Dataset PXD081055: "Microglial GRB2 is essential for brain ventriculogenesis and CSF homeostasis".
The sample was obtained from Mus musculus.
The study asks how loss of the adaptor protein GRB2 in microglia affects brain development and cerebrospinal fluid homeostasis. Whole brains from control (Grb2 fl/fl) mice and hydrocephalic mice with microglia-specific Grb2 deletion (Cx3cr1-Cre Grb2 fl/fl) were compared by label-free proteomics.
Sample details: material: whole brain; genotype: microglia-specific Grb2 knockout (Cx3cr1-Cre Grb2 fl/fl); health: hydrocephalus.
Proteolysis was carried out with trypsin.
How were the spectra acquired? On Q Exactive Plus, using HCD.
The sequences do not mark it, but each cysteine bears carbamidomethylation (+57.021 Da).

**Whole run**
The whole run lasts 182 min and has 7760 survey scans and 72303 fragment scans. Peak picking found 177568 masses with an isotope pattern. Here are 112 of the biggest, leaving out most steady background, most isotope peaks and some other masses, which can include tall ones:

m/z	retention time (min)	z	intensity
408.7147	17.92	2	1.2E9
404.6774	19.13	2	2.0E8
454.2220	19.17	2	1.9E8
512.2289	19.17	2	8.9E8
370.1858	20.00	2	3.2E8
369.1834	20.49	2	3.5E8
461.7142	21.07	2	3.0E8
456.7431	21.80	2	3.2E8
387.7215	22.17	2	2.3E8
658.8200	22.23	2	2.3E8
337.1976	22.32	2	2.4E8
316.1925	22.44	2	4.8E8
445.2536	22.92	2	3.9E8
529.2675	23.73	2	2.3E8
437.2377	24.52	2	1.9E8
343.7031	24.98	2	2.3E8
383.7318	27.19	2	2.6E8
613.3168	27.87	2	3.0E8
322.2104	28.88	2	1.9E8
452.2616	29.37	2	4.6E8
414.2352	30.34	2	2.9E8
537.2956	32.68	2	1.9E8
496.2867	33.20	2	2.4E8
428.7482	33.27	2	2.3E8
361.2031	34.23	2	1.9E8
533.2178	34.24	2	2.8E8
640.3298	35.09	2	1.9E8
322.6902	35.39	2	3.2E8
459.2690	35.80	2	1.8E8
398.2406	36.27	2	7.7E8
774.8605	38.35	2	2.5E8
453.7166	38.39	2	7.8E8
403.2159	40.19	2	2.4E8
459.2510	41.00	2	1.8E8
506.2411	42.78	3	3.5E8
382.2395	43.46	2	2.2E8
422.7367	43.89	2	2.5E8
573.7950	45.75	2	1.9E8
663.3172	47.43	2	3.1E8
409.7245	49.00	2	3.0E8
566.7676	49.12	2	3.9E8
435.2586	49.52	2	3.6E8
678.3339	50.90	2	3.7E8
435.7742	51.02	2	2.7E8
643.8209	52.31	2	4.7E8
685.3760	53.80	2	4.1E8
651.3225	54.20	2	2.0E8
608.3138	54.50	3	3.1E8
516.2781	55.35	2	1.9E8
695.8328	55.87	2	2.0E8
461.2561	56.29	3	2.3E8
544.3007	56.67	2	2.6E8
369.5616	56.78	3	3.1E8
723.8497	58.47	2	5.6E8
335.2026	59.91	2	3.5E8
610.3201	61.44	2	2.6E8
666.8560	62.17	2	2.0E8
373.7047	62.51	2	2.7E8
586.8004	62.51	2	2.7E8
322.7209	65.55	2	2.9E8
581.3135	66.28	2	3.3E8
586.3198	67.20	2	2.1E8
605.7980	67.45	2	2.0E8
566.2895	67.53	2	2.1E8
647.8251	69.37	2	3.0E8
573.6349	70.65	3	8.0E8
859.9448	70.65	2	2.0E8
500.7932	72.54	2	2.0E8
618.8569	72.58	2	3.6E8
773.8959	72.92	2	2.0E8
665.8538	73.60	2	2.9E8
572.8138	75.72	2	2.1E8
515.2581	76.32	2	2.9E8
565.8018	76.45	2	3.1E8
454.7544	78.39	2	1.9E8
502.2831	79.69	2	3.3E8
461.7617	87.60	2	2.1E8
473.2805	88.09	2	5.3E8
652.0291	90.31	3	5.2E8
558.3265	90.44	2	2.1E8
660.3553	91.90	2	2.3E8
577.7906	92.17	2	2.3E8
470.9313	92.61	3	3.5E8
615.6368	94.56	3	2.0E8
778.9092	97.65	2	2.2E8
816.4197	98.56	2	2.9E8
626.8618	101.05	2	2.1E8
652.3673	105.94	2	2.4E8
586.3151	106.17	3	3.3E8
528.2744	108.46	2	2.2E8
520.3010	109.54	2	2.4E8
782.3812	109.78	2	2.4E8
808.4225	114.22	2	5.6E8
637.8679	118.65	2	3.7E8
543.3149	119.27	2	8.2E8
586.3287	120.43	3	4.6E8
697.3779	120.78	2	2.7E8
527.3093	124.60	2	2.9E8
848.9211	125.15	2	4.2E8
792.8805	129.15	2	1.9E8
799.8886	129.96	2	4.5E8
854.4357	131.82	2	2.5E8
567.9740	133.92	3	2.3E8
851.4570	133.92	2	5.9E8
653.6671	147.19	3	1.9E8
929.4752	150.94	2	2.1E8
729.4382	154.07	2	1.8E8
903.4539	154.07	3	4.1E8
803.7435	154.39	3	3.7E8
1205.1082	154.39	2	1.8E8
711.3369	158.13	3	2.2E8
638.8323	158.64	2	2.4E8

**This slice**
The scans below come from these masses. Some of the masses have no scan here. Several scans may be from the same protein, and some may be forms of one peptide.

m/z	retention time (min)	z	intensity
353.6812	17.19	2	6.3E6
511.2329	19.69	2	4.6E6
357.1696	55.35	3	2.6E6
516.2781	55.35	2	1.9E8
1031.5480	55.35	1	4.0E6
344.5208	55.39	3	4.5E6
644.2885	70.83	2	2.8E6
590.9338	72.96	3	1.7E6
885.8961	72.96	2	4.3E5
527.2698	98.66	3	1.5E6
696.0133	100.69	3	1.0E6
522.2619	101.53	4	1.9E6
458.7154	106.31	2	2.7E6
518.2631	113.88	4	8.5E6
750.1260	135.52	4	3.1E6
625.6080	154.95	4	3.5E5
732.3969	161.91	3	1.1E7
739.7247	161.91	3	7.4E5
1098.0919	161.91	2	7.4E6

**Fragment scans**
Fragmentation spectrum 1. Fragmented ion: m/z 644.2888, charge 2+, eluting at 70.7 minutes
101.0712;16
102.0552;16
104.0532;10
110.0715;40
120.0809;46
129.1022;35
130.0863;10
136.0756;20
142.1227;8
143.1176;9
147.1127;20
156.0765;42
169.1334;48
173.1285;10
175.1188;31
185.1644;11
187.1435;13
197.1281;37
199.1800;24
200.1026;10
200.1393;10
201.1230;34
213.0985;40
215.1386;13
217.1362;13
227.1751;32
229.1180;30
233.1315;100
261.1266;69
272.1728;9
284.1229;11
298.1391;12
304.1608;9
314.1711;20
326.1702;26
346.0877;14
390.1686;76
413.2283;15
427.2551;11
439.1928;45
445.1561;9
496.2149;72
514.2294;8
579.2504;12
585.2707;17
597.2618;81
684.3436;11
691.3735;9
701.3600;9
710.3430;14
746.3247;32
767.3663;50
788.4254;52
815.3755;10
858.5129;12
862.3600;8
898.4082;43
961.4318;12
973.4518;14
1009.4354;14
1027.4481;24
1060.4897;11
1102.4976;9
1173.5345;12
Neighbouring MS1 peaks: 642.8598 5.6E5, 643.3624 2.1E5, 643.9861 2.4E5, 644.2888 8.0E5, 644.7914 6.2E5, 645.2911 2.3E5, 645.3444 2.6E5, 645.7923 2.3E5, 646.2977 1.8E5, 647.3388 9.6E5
Assignments:
156.0765 y1
213.0985 y2
439.1928 y4
496.2149 y5
597.2618 y6
710.3430 y7
767.3663 y8
898.4082 y9
1027.4481 y10
514.2294 y10²⁺
261.1266 b2
390.1686 b3
579.2504 y6-H2O
1009.4354 y10-H2O
197.1281 b2-CH4SO
326.1702 b3-CH4SO
233.1315 a2
187.1435 IT-CO internal
215.1386 IT internal
284.1229 GPE internal
102.0552 E immonium
104.0532 M immonium
110.0715 H immonium
Plausible peptides:
  M[+15.9949]LEMGITGPEGH, probability 99%
Source protein: Dihydropyrimidinase-related protein 3 (Dpysl3, Q62188)

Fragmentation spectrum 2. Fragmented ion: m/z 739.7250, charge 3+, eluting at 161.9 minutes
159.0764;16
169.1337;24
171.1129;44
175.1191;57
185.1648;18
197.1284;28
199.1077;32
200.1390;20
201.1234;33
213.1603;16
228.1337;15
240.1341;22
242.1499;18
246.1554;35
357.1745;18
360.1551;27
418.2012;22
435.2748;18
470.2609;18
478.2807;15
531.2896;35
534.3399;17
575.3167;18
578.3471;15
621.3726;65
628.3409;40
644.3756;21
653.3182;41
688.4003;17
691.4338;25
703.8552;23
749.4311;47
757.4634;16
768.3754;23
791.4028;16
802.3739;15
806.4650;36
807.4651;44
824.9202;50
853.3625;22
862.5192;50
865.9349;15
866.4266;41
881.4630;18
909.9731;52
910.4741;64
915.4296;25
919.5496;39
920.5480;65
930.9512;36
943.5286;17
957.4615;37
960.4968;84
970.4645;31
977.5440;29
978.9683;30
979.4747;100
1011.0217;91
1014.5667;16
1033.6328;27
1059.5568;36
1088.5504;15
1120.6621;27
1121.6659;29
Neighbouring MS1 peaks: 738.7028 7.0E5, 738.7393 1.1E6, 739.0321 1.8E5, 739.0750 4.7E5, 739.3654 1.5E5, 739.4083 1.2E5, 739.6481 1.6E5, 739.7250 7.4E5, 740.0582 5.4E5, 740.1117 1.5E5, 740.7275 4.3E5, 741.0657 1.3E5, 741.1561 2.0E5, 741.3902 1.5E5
Assignments:
175.1191 y1
435.2748 y3
534.3399 y4
621.3726 y5
749.4311 y6
862.5192 y7
977.5440 y8
768.3754 y12²⁺
824.9202 y13²⁺
881.4630 y14²⁺
909.9731 y15²⁺
960.4968 y16²⁺
1011.0217 y17²⁺
1059.5568 y18²⁺
197.1284 b2
169.1337 a2
357.1745 DLQ internal
360.1551 PFD internal
470.2609 PTTGI internal
910.4741 y15²⁺ M+1
Plausible peptides:
  VPTTGIIEYPFDLQSVIFR plus a sodium ion in place of a proton (+21.982 Da), site not determined, probability 90%
Source protein: Guanine nucleotide-binding protein G(q) subunit alpha (Gnaq, P21279)

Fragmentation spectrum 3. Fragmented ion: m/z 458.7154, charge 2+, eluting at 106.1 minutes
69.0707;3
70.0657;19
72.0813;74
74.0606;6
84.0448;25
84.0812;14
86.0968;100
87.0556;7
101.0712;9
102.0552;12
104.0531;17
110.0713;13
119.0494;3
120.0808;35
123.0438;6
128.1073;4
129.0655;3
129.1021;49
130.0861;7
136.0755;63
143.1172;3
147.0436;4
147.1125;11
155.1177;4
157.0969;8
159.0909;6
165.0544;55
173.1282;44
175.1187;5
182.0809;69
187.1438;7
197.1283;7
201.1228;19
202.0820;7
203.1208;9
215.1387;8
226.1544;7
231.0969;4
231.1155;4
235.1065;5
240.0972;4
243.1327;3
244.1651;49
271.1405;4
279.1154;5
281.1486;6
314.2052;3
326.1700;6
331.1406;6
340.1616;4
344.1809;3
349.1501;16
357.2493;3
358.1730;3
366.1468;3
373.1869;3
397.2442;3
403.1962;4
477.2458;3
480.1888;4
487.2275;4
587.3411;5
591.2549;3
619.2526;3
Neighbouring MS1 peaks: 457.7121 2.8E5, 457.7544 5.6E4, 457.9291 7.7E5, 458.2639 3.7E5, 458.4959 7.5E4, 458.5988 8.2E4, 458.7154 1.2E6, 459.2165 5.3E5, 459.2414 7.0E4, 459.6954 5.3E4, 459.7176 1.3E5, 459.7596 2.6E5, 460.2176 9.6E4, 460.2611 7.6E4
Assignments:
182.0809 y1
281.1486 y2
157.0969 b2
271.1405 b3
358.1730 b4
340.1616 b4-H2O
487.2275 b5-H2O
619.2526 b6-NH3
129.1021 a2
331.1406 NSF-H2O internal
349.1501 NSF internal
366.1468 SFM internal
480.1888 NSFM internal
72.0813 V immonium
87.0556 N immonium
104.0531 M immonium
120.0808 F immonium
136.0755 Y immonium
Plausible peptides:
  GVNSFMVY, probability 60%
Source protein: Dihydropyrimidinase-related protein 3 (Dpysl3, Q62188), if the peptide is right

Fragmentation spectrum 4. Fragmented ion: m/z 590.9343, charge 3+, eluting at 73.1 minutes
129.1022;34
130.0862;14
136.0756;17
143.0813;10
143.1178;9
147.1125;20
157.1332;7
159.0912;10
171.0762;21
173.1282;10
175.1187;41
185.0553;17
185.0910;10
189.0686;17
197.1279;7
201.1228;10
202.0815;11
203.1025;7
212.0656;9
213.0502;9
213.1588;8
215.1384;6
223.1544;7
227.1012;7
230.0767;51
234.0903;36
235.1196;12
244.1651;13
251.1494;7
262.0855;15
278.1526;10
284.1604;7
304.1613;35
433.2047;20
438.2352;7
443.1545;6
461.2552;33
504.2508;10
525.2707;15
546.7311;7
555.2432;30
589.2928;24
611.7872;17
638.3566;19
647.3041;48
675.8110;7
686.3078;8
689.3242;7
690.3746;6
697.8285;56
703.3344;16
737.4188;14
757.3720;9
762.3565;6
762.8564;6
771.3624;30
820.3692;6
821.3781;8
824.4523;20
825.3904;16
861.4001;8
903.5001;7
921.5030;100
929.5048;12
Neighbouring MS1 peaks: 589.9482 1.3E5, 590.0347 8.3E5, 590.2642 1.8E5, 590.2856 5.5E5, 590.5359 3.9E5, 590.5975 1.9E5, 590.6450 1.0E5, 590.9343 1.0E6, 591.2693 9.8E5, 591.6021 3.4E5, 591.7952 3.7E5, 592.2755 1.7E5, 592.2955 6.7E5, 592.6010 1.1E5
Assignments:
175.1187 y1
304.1613 y2
433.2047 y3
589.2928 y5
703.3344 y6
861.4001 y8
555.2432 y10²⁺
611.7872 y11²⁺
647.3041 y12²⁺
697.8285 y13²⁺
771.3624 y14²⁺
230.0767 b2
686.3078 y6-NH3
546.7311 y10-NH3²⁺
762.3565 y14-H2O²⁺
762.8564 y14-NH3²⁺
212.0656 b2-H2O
213.0502 b2-NH3
202.0815 a2
Plausible peptides:
  DNFTAIPEGTNGVEER with a sodium ion in place of a proton (+21.982 Da) (unlocalised), probability 90%
Source protein: Dihydropyrimidinase-related protein 3 (Dpysl3, Q62188)

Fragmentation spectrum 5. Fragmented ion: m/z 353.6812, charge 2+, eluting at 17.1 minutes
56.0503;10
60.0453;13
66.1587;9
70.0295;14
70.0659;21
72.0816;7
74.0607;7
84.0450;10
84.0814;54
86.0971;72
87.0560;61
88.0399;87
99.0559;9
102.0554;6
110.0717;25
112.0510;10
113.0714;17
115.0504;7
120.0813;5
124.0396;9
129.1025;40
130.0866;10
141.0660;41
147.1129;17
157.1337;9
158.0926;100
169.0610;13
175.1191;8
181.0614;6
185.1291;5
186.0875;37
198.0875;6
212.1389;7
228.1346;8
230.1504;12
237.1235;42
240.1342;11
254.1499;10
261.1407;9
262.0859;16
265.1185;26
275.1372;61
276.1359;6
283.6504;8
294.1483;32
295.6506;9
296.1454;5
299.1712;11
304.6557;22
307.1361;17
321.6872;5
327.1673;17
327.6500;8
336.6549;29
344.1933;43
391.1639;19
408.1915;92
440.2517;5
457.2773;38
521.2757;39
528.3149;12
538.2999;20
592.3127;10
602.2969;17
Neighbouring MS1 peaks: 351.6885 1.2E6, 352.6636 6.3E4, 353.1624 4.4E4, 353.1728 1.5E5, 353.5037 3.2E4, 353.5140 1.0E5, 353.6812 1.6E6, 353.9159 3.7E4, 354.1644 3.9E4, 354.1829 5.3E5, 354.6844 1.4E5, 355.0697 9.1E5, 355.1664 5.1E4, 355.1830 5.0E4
Assignments:
147.1129 y1
521.2757 y5
261.1407 y5²⁺
592.3127 y6
186.0875 b2
129.1025 y1-H2O
130.0866 y1-NH3
169.0610 b2-NH3
87.0560 a1
158.0926 a2
74.0607 T immonium
84.0814 K-NH3 immonium
Plausible peptides:
  NATAAMK, probability 80%
Source protein: Runt-related transcription factor 1 (Runx1, Q03347), if the peptide is right

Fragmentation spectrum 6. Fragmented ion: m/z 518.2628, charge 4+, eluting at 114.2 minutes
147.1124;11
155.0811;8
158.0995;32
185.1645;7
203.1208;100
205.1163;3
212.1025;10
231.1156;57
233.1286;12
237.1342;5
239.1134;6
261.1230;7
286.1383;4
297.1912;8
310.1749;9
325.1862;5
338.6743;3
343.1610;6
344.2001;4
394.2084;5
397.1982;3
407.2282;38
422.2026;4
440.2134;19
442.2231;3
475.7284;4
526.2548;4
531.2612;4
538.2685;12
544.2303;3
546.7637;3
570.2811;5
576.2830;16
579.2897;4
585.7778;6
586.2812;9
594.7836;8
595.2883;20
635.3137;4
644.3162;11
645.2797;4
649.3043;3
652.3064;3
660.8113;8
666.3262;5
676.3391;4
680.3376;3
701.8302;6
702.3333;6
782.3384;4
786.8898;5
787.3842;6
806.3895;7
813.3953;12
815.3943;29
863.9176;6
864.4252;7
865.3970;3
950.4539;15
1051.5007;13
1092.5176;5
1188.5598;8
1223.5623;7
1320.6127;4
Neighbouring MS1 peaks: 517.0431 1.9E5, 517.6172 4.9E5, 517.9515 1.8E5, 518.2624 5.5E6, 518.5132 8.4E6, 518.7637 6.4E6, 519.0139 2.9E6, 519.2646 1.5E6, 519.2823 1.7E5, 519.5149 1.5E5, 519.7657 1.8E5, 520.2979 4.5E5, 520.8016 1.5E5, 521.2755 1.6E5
Assignments:
147.1124 y1
310.1749 y2
407.2282 y3
538.2685 y4
666.3262 y5
813.3953 y6
950.4539 y7
475.7284 y7²⁺
1051.5007 y8
526.2548 y8²⁺
1188.5598 y9
594.7836 y9²⁺
644.3162 y10²⁺
701.8302 y11²⁺
786.8898 y13²⁺
815.3943 y14²⁺
863.9176 y15²⁺
576.2830 y15³⁺
231.1156 b2
344.2001 b3
261.1230 y4-NH3²⁺
649.3043 y5-NH3
585.7778 y9-H2O²⁺
635.3137 y10-H2O²⁺
806.3895 y14-H2O²⁺
203.1208 a2
155.0811 PG internal
212.1025 PGG internal
237.1342 VH internal
239.1134 HT internal
286.1383 GID internal
325.1862 IPGG internal
343.1610 GGID internal
440.2134 PGGID internal
544.2303 HFQM internal
702.3333 y11²⁺ M+1
864.4252 y15²⁺ M+1
Plausible peptides:
  MVIPGGIDVHTHFQMPYK, probability 99%
Source protein: Dihydropyrimidinase-related protein 3 (Dpysl3, Q62188)

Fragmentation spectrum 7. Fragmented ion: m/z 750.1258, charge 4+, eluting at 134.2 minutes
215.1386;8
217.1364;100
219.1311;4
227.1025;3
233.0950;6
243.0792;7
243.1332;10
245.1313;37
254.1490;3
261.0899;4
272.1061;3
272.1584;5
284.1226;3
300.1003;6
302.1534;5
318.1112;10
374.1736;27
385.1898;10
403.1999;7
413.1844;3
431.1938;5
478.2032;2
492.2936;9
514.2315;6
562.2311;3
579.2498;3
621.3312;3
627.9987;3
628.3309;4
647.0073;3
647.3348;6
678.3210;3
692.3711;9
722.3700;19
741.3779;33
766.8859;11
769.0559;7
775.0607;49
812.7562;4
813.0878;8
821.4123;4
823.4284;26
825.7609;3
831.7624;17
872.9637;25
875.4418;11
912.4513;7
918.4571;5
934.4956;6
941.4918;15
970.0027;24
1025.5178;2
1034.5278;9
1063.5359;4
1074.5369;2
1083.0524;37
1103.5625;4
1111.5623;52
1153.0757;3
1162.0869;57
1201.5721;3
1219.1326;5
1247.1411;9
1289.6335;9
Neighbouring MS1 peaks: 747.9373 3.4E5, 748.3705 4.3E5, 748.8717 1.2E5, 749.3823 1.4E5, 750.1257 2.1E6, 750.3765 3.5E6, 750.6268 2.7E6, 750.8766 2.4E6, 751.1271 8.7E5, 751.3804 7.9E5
Assignments:
492.2936 y4
621.3312 y5
692.3711 y6
821.4123 y7
934.4956 y8
1063.5359 y9
1289.6335 y11
766.8859 y13²⁺
823.4284 y14²⁺
872.9637 y15²⁺
941.4918 y16²⁺
627.9987 y16³⁺
970.0027 y17²⁺
647.0073 y17³⁺
1034.5278 y18²⁺
1083.0524 y19²⁺
722.3700 y19³⁺
1111.5623 y20²⁺
741.3779 y20³⁺
1162.0869 y21²⁺
775.0607 y21³⁺
812.7562 y22³⁺
1247.1411 y23²⁺
831.7624 y23³⁺
875.4418 y24³⁺
918.4571 y25³⁺
245.1313 b2
374.1736 b3
562.2311 b5
1025.5178 y18-H2O²⁺
1074.5369 y19-NH3²⁺
1153.0757 y21-H2O²⁺
217.1364 a2
215.1386 IT internal
227.1025 PE internal
233.0950 EM-CO internal
243.0792 EM-H2O internal
243.1332 LE internal
254.1490 GIT-H2O internal
261.0899 EM internal
272.1584 GIT internal
284.1226 GPE internal
300.1003 EMG-H2O internal
302.1534 MGI internal
318.1112 EMG internal
403.1999 MGIT internal
431.1938 LEMG internal
628.3309 y16³⁺ M+1
813.0878 y22³⁺ M+1
Plausible peptides:
  MLEMGITGPEGHVLSRPEELEAEAVFR, probability 99%
Source protein: Dihydropyrimidinase-related protein 3 (Dpysl3, Q62188)

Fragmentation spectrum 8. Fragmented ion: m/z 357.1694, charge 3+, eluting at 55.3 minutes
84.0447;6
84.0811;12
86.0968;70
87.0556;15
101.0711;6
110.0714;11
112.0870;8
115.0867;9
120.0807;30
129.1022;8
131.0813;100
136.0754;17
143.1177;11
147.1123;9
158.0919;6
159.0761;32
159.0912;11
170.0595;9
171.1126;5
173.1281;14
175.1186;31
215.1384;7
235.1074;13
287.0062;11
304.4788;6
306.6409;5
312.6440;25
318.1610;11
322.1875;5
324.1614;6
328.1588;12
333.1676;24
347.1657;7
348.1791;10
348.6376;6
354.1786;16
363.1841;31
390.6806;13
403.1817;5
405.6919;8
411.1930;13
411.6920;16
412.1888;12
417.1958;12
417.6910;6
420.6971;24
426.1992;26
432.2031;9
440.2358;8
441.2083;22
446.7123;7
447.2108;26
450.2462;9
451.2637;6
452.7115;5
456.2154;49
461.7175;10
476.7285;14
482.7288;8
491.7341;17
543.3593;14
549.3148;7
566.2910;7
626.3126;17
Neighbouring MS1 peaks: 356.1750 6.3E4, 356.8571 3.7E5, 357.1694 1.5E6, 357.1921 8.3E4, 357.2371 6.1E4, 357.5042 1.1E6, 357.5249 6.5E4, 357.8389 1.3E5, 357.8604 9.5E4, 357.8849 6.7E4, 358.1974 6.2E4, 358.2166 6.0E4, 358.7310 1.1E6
Assignments: no assignments
Plausible peptides: no reliable match

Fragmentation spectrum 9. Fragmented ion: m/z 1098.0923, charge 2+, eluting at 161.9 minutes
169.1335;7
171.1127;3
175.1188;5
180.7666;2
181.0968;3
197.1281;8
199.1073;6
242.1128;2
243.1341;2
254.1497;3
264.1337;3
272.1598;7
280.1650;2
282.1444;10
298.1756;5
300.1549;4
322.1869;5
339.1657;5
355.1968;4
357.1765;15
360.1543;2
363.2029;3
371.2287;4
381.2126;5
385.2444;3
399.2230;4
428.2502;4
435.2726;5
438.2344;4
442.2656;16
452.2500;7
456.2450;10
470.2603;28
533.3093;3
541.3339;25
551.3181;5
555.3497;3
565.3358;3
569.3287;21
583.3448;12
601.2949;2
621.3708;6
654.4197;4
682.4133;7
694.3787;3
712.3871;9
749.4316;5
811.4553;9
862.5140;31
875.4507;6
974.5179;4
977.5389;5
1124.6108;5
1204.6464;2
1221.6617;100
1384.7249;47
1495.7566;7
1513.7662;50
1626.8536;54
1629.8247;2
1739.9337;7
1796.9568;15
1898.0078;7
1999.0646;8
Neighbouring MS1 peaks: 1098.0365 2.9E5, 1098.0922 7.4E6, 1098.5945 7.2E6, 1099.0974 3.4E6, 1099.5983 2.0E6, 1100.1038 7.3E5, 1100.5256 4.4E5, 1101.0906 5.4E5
Against scan 2, the neutral mass is about 21.98 Da lighter. The peaks in common include scan 2's b2, y1, y3, y5, y6, y7 and y8.
Assignments:
175.1188 y1
322.1869 y2
435.2726 y3
621.3708 y5
749.4316 y6
862.5140 y7
977.5389 y8
1124.6108 y9
1221.6617 y10
1384.7249 y11
1513.7662 y12
1626.8536 y13
1739.9337 y14
1796.9568 y15
1898.0078 y16
1999.0646 y17
197.1281 b2
298.1756 b3
399.2230 b4
456.2450 b5
569.3287 b6
682.4133 b7
811.4553 b8
974.5179 b9
1495.7566 y12-H2O
280.1650 b3-H2O
381.2126 b4-H2O
438.2344 b5-H2O
551.3181 b6-H2O
169.1335 a2
371.2287 a4
428.2502 a5
541.3339 a6
654.4197 a7
171.1127 GI internal
181.0968 PT-H2O internal
199.1073 PT internal
243.1341 IE internal
254.1497 TGI-H2O internal
272.1598 TGI internal
282.1444 PTT-H2O internal
300.1549 PTT internal
357.1765 DLQ internal
360.1543 PFD internal
385.2444 TGII internal
470.2603 PTTGI internal
583.3448 PTTGII internal
601.2949 PFDLQ internal
Plausible peptides:
  VPTTGIIEYPFDLQSVIFR, probability 99%
Source protein: Guanine nucleotide-binding protein G(q) subunit alpha (Gnaq, P21279)

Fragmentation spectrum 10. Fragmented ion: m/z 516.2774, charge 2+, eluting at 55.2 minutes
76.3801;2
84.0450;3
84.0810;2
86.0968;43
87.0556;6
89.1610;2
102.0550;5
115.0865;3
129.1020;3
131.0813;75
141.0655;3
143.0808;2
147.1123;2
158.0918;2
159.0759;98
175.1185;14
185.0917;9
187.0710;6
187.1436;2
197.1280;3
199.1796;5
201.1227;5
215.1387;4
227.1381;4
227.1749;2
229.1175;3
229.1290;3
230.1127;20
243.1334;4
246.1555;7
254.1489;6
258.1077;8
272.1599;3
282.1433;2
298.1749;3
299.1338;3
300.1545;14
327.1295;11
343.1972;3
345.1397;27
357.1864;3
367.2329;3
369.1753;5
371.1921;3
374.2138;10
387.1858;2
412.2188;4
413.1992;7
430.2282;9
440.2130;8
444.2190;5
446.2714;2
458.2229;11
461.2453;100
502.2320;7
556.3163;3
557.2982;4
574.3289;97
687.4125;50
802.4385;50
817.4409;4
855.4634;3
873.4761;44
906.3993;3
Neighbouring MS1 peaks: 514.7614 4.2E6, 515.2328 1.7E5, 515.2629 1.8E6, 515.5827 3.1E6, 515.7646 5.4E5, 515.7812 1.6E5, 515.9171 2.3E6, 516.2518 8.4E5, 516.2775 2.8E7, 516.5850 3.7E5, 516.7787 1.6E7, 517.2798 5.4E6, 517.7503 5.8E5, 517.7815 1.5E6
Assignments:
175.1185 y1
246.1555 y2
374.2138 y3
461.2453 y4
574.3289 y5
687.4125 y6
802.4385 y7
873.4761 y8
159.0759 b2
230.1127 b3
345.1397 b4
458.2229 b5
158.0918 y1-NH3
229.1290 y2-NH3
357.1864 y3-NH3
444.2190 y4-NH3
556.3163 y5-H2O
557.2982 y5-NH3
855.4634 y8-H2O
141.0655 b2-H2O
327.1295 b4-H2O
440.2130 b5-H2O
131.0813 a2
430.2282 a5
115.0865 AA-CO internal
143.0808 AA internal
187.0710 AD internal
199.1796 LI-CO internal
201.1227 IS internal
227.1749 LI internal
229.1175 DL internal
258.1077 AAD internal
300.1545 ADL internal
371.1921 AADL internal
84.0450 Q-NH3 immonium
86.0968 L/I immonium
Plausible peptides:
  SAADLISQAR, probability 99%
Source protein: Dihydropyrimidinase-related protein 3 (Dpysl3, Q62188)

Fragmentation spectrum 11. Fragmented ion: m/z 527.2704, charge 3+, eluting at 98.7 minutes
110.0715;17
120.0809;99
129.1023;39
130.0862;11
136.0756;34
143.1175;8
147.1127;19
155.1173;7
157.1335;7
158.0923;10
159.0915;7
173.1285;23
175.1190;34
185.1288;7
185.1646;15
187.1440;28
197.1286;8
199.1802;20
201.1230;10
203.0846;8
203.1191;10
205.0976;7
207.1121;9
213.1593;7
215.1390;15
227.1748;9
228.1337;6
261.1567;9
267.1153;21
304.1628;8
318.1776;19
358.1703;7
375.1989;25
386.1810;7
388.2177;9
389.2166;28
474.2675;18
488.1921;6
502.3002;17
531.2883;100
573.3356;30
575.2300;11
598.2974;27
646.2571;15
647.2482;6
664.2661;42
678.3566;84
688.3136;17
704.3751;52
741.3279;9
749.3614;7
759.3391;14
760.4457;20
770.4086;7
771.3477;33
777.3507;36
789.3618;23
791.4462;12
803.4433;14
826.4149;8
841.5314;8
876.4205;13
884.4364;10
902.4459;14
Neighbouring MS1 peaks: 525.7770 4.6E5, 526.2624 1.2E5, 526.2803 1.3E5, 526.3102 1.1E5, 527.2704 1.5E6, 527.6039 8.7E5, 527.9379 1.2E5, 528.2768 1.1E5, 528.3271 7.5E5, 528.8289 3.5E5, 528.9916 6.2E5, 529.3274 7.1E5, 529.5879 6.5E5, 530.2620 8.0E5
Assignments:
175.1190 y1
304.1628 y2
375.1989 y3
474.2675 y4
531.2883 y5
678.3566 y6
791.4462 y7
575.2300 b5
688.3136 b6
789.3618 b7
902.4459 b8
158.0923 y1-NH3
358.1703 y3-NH3
771.3477 b7-H2O
386.1810 b7-H2O²⁺
884.4364 b8-H2O
173.1285 SL-CO internal
187.1440 LT-CO internal
197.1286 LT-H2O internal
201.1230 SL internal
205.0976 FG internal
215.1390 LT internal
228.1337 GVA internal
120.0809 F immonium
Plausible peptides:
  KEDDSLTIFGVAER, probability 99%
Source protein: Neurofascin (Nfasc, Q810U3)

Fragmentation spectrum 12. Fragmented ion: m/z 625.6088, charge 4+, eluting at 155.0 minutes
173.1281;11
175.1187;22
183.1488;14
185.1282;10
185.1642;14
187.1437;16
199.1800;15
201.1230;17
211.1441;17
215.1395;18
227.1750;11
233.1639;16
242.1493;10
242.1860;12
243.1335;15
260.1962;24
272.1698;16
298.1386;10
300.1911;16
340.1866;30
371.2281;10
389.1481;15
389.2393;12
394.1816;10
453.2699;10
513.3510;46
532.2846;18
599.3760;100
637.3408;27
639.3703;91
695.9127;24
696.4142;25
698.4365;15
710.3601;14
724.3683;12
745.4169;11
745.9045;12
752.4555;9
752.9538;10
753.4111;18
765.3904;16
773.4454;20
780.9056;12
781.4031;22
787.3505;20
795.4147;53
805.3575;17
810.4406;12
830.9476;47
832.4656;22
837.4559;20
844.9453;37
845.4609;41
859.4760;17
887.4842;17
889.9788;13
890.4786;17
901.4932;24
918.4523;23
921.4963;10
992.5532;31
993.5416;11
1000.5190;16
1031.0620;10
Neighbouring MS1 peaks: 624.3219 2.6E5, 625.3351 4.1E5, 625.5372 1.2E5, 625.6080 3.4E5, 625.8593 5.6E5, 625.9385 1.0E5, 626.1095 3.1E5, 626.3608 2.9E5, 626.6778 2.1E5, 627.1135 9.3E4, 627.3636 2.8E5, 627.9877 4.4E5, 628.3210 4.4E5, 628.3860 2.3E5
Assignments:
260.1962 y2
389.2393 y3
599.3760 y5
300.1911 y5²⁺
698.4365 y6
859.4760 y16²⁺
242.1860 b2
795.4147 b15²⁺
844.9453 b16²⁺
901.4932 b17²⁺
371.2281 y3-H2O
340.1866 PLE internal
453.2699 PLEL internal
Plausible peptides:
  IKPTTLQVENISIGGVLVPLELK with a calcium ion in place of two protons (+37.947 Da); the site is not settled, probability 40%
Source protein: CB1 cannabinoid receptor-interacting protein 1 (Cnrip1, Q5M8N0), if the peptide is right

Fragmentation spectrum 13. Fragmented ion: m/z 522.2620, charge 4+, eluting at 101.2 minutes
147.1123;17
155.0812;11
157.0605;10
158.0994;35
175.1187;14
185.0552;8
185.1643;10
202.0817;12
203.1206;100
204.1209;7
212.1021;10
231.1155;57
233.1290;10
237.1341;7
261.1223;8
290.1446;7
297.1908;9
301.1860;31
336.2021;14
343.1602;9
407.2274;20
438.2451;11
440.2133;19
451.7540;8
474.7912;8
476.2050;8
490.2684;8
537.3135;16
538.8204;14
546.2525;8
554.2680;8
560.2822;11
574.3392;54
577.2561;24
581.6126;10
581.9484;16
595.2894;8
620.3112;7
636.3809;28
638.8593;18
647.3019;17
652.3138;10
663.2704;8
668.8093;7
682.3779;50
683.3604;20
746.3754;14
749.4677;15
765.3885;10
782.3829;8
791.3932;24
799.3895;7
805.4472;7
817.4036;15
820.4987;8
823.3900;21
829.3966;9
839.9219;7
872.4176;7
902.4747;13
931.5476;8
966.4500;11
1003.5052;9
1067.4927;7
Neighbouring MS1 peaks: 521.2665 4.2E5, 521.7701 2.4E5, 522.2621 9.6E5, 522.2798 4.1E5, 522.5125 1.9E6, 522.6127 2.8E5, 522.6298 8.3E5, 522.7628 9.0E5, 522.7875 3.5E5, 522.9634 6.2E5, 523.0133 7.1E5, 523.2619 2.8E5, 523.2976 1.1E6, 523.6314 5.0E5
Against scan 6, the neutral mass is about 16.00 Da heavier. Shared peaks include scan 6's b2, y1 and y3. Shifted by that mass, divided by the ion's charge: scan 6's y4 to 554.2680, y6 to 829.3966, y7 to 966.4500, y8 to 1067.4927, y10²⁺ to 652.3138.
Assignments:
147.1123 y1
407.2274 y3
554.2680 y4
829.3966 y6
966.4500 y7
1067.4927 y8
652.3138 y10²⁺
823.3900 y14²⁺
581.6126 y15³⁺
231.1155 b2
791.3932 y14-CH4SO²⁺
765.3885 b8-H2O
620.3112 b12-H2O²⁺
203.1206 a2
212.1021 PGG internal
343.1602 GGID internal
440.2133 PGGID internal
581.9484 y15³⁺ M+1
Plausible peptides:
  MVIPGGIDVHTHFQM[+15.9949]PYK, probability 99%
Source protein: Dihydropyrimidinase-related protein 3 (Dpysl3, Q62188)
Probable second peptide in the scan: TPYLGDVAIVVHPGK (3+), giving y3 301.1860, y4 438.2451, y5 537.3135, y6 636.3809, b6 647.3019, y7 749.4677, b8 817.4036, y8 820.4987

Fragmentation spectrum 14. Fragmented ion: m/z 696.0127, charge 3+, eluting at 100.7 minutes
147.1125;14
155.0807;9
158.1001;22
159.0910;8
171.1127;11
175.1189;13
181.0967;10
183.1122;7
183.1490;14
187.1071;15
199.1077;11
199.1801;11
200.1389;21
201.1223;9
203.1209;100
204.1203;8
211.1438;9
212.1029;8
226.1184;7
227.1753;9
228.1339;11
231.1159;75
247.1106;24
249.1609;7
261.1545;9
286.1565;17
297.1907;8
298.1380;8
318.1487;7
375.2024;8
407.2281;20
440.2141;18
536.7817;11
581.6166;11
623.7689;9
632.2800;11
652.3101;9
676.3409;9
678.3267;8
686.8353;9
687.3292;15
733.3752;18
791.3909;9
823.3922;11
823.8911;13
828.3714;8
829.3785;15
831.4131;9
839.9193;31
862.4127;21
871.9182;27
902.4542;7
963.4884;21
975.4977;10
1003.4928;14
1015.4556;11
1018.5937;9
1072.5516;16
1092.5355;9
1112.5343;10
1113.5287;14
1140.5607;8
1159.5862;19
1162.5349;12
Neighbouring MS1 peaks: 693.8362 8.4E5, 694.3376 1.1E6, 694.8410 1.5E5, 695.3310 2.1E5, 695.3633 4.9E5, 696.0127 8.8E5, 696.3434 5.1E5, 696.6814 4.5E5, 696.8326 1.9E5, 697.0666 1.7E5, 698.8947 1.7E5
Same neutral mass as scan 13, at another charge and at about the same time. Shared peaks include that scan's b2, y1, y3, y10²⁺, y14²⁺ and y15³⁺.
Assignments:
147.1125 y1
407.2281 y3
204.1203 y3²⁺
652.3101 y10²⁺
823.3922 y14²⁺
871.9182 y15²⁺
581.6166 y15³⁺
231.1159 b2
902.4542 y7-CH4SO
1003.4928 y8-CH4SO
1140.5607 y9-CH4SO
791.3909 y14-CH4SO²⁺
839.9193 y15-CH4SO²⁺
203.1209 a2
212.1029 PGG internal
228.1339 GGI internal
440.2141 PGGID internal
823.8911 y14²⁺ M+1
Plausible peptides:
  MVIPGGIDVHTHFQM[+15.9949]PYK, probability 90%
Source protein: Dihydropyrimidinase-related protein 3 (Dpysl3, Q62188)
Probable second peptide in the scan: MVSPIESAEDLAK (2+), giving b3 318.1487, y7 733.3752, y8 862.4127, y9 975.4977, y10 1072.5516, y11 1159.5862

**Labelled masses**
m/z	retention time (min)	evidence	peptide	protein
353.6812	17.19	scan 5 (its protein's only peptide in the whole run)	NATAAMK (uncertain)	Runx1, if the peptide is right (rests on one peptide)
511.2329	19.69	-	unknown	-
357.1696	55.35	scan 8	unknown	-
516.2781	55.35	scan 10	SAADLISQAR	Dpysl3
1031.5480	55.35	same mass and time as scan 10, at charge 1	SAADLISQAR	Dpysl3
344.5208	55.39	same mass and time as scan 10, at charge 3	SAADLISQAR	Dpysl3
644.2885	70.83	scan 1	M[+15.9949]LEMGITGPEGH	Dpysl3
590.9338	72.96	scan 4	DNFTAIPEGTNGVEER and a sodium ion in place of a proton (+21.982 Da), position not fixed by the fragments	Dpysl3
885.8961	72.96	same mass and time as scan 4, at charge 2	DNFTAIPEGTNGVEER with a sodium ion in place of a proton (+21.982 Da); the site is not settled	Dpysl3
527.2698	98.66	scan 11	KEDDSLTIFGVAER	Nfasc
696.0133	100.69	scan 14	MVIPGGIDVHTHFQM[+15.9949]PYK	Dpysl3
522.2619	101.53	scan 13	MVIPGGIDVHTHFQM[+15.9949]PYK	Dpysl3
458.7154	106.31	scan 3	GVNSFMVY (uncertain)	Dpysl3, if the peptide is right
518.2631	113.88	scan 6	MVIPGGIDVHTHFQMPYK	Dpysl3
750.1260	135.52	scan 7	MLEMGITGPEGHVLSRPEELEAEAVFR	Dpysl3
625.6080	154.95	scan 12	IKPTTLQVENISIGGVLVPLELK + a calcium ion in place of two protons (+37.947 Da) (site open) (only a guess)	Cnrip1, if the peptide is right
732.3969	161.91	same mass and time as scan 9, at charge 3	VPTTGIIEYPFDLQSVIFR	Gnaq
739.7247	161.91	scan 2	VPTTGIIEYPFDLQSVIFR with a sodium ion in place of a proton (+21.982 Da) (unlocalised)	Gnaq
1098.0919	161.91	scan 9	VPTTGIIEYPFDLQSVIFR	Gnaq

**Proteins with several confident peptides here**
- Scans 1, 4, 6, 7, 10, 13 and 14: 5 peptides of Dihydropyrimidinase-related protein 3 (Dpysl3, Q62188). These scans cover residues 64-81, 212-238, 259-268 and 346-361 of its 570 residues. Scan 3 may belong here too.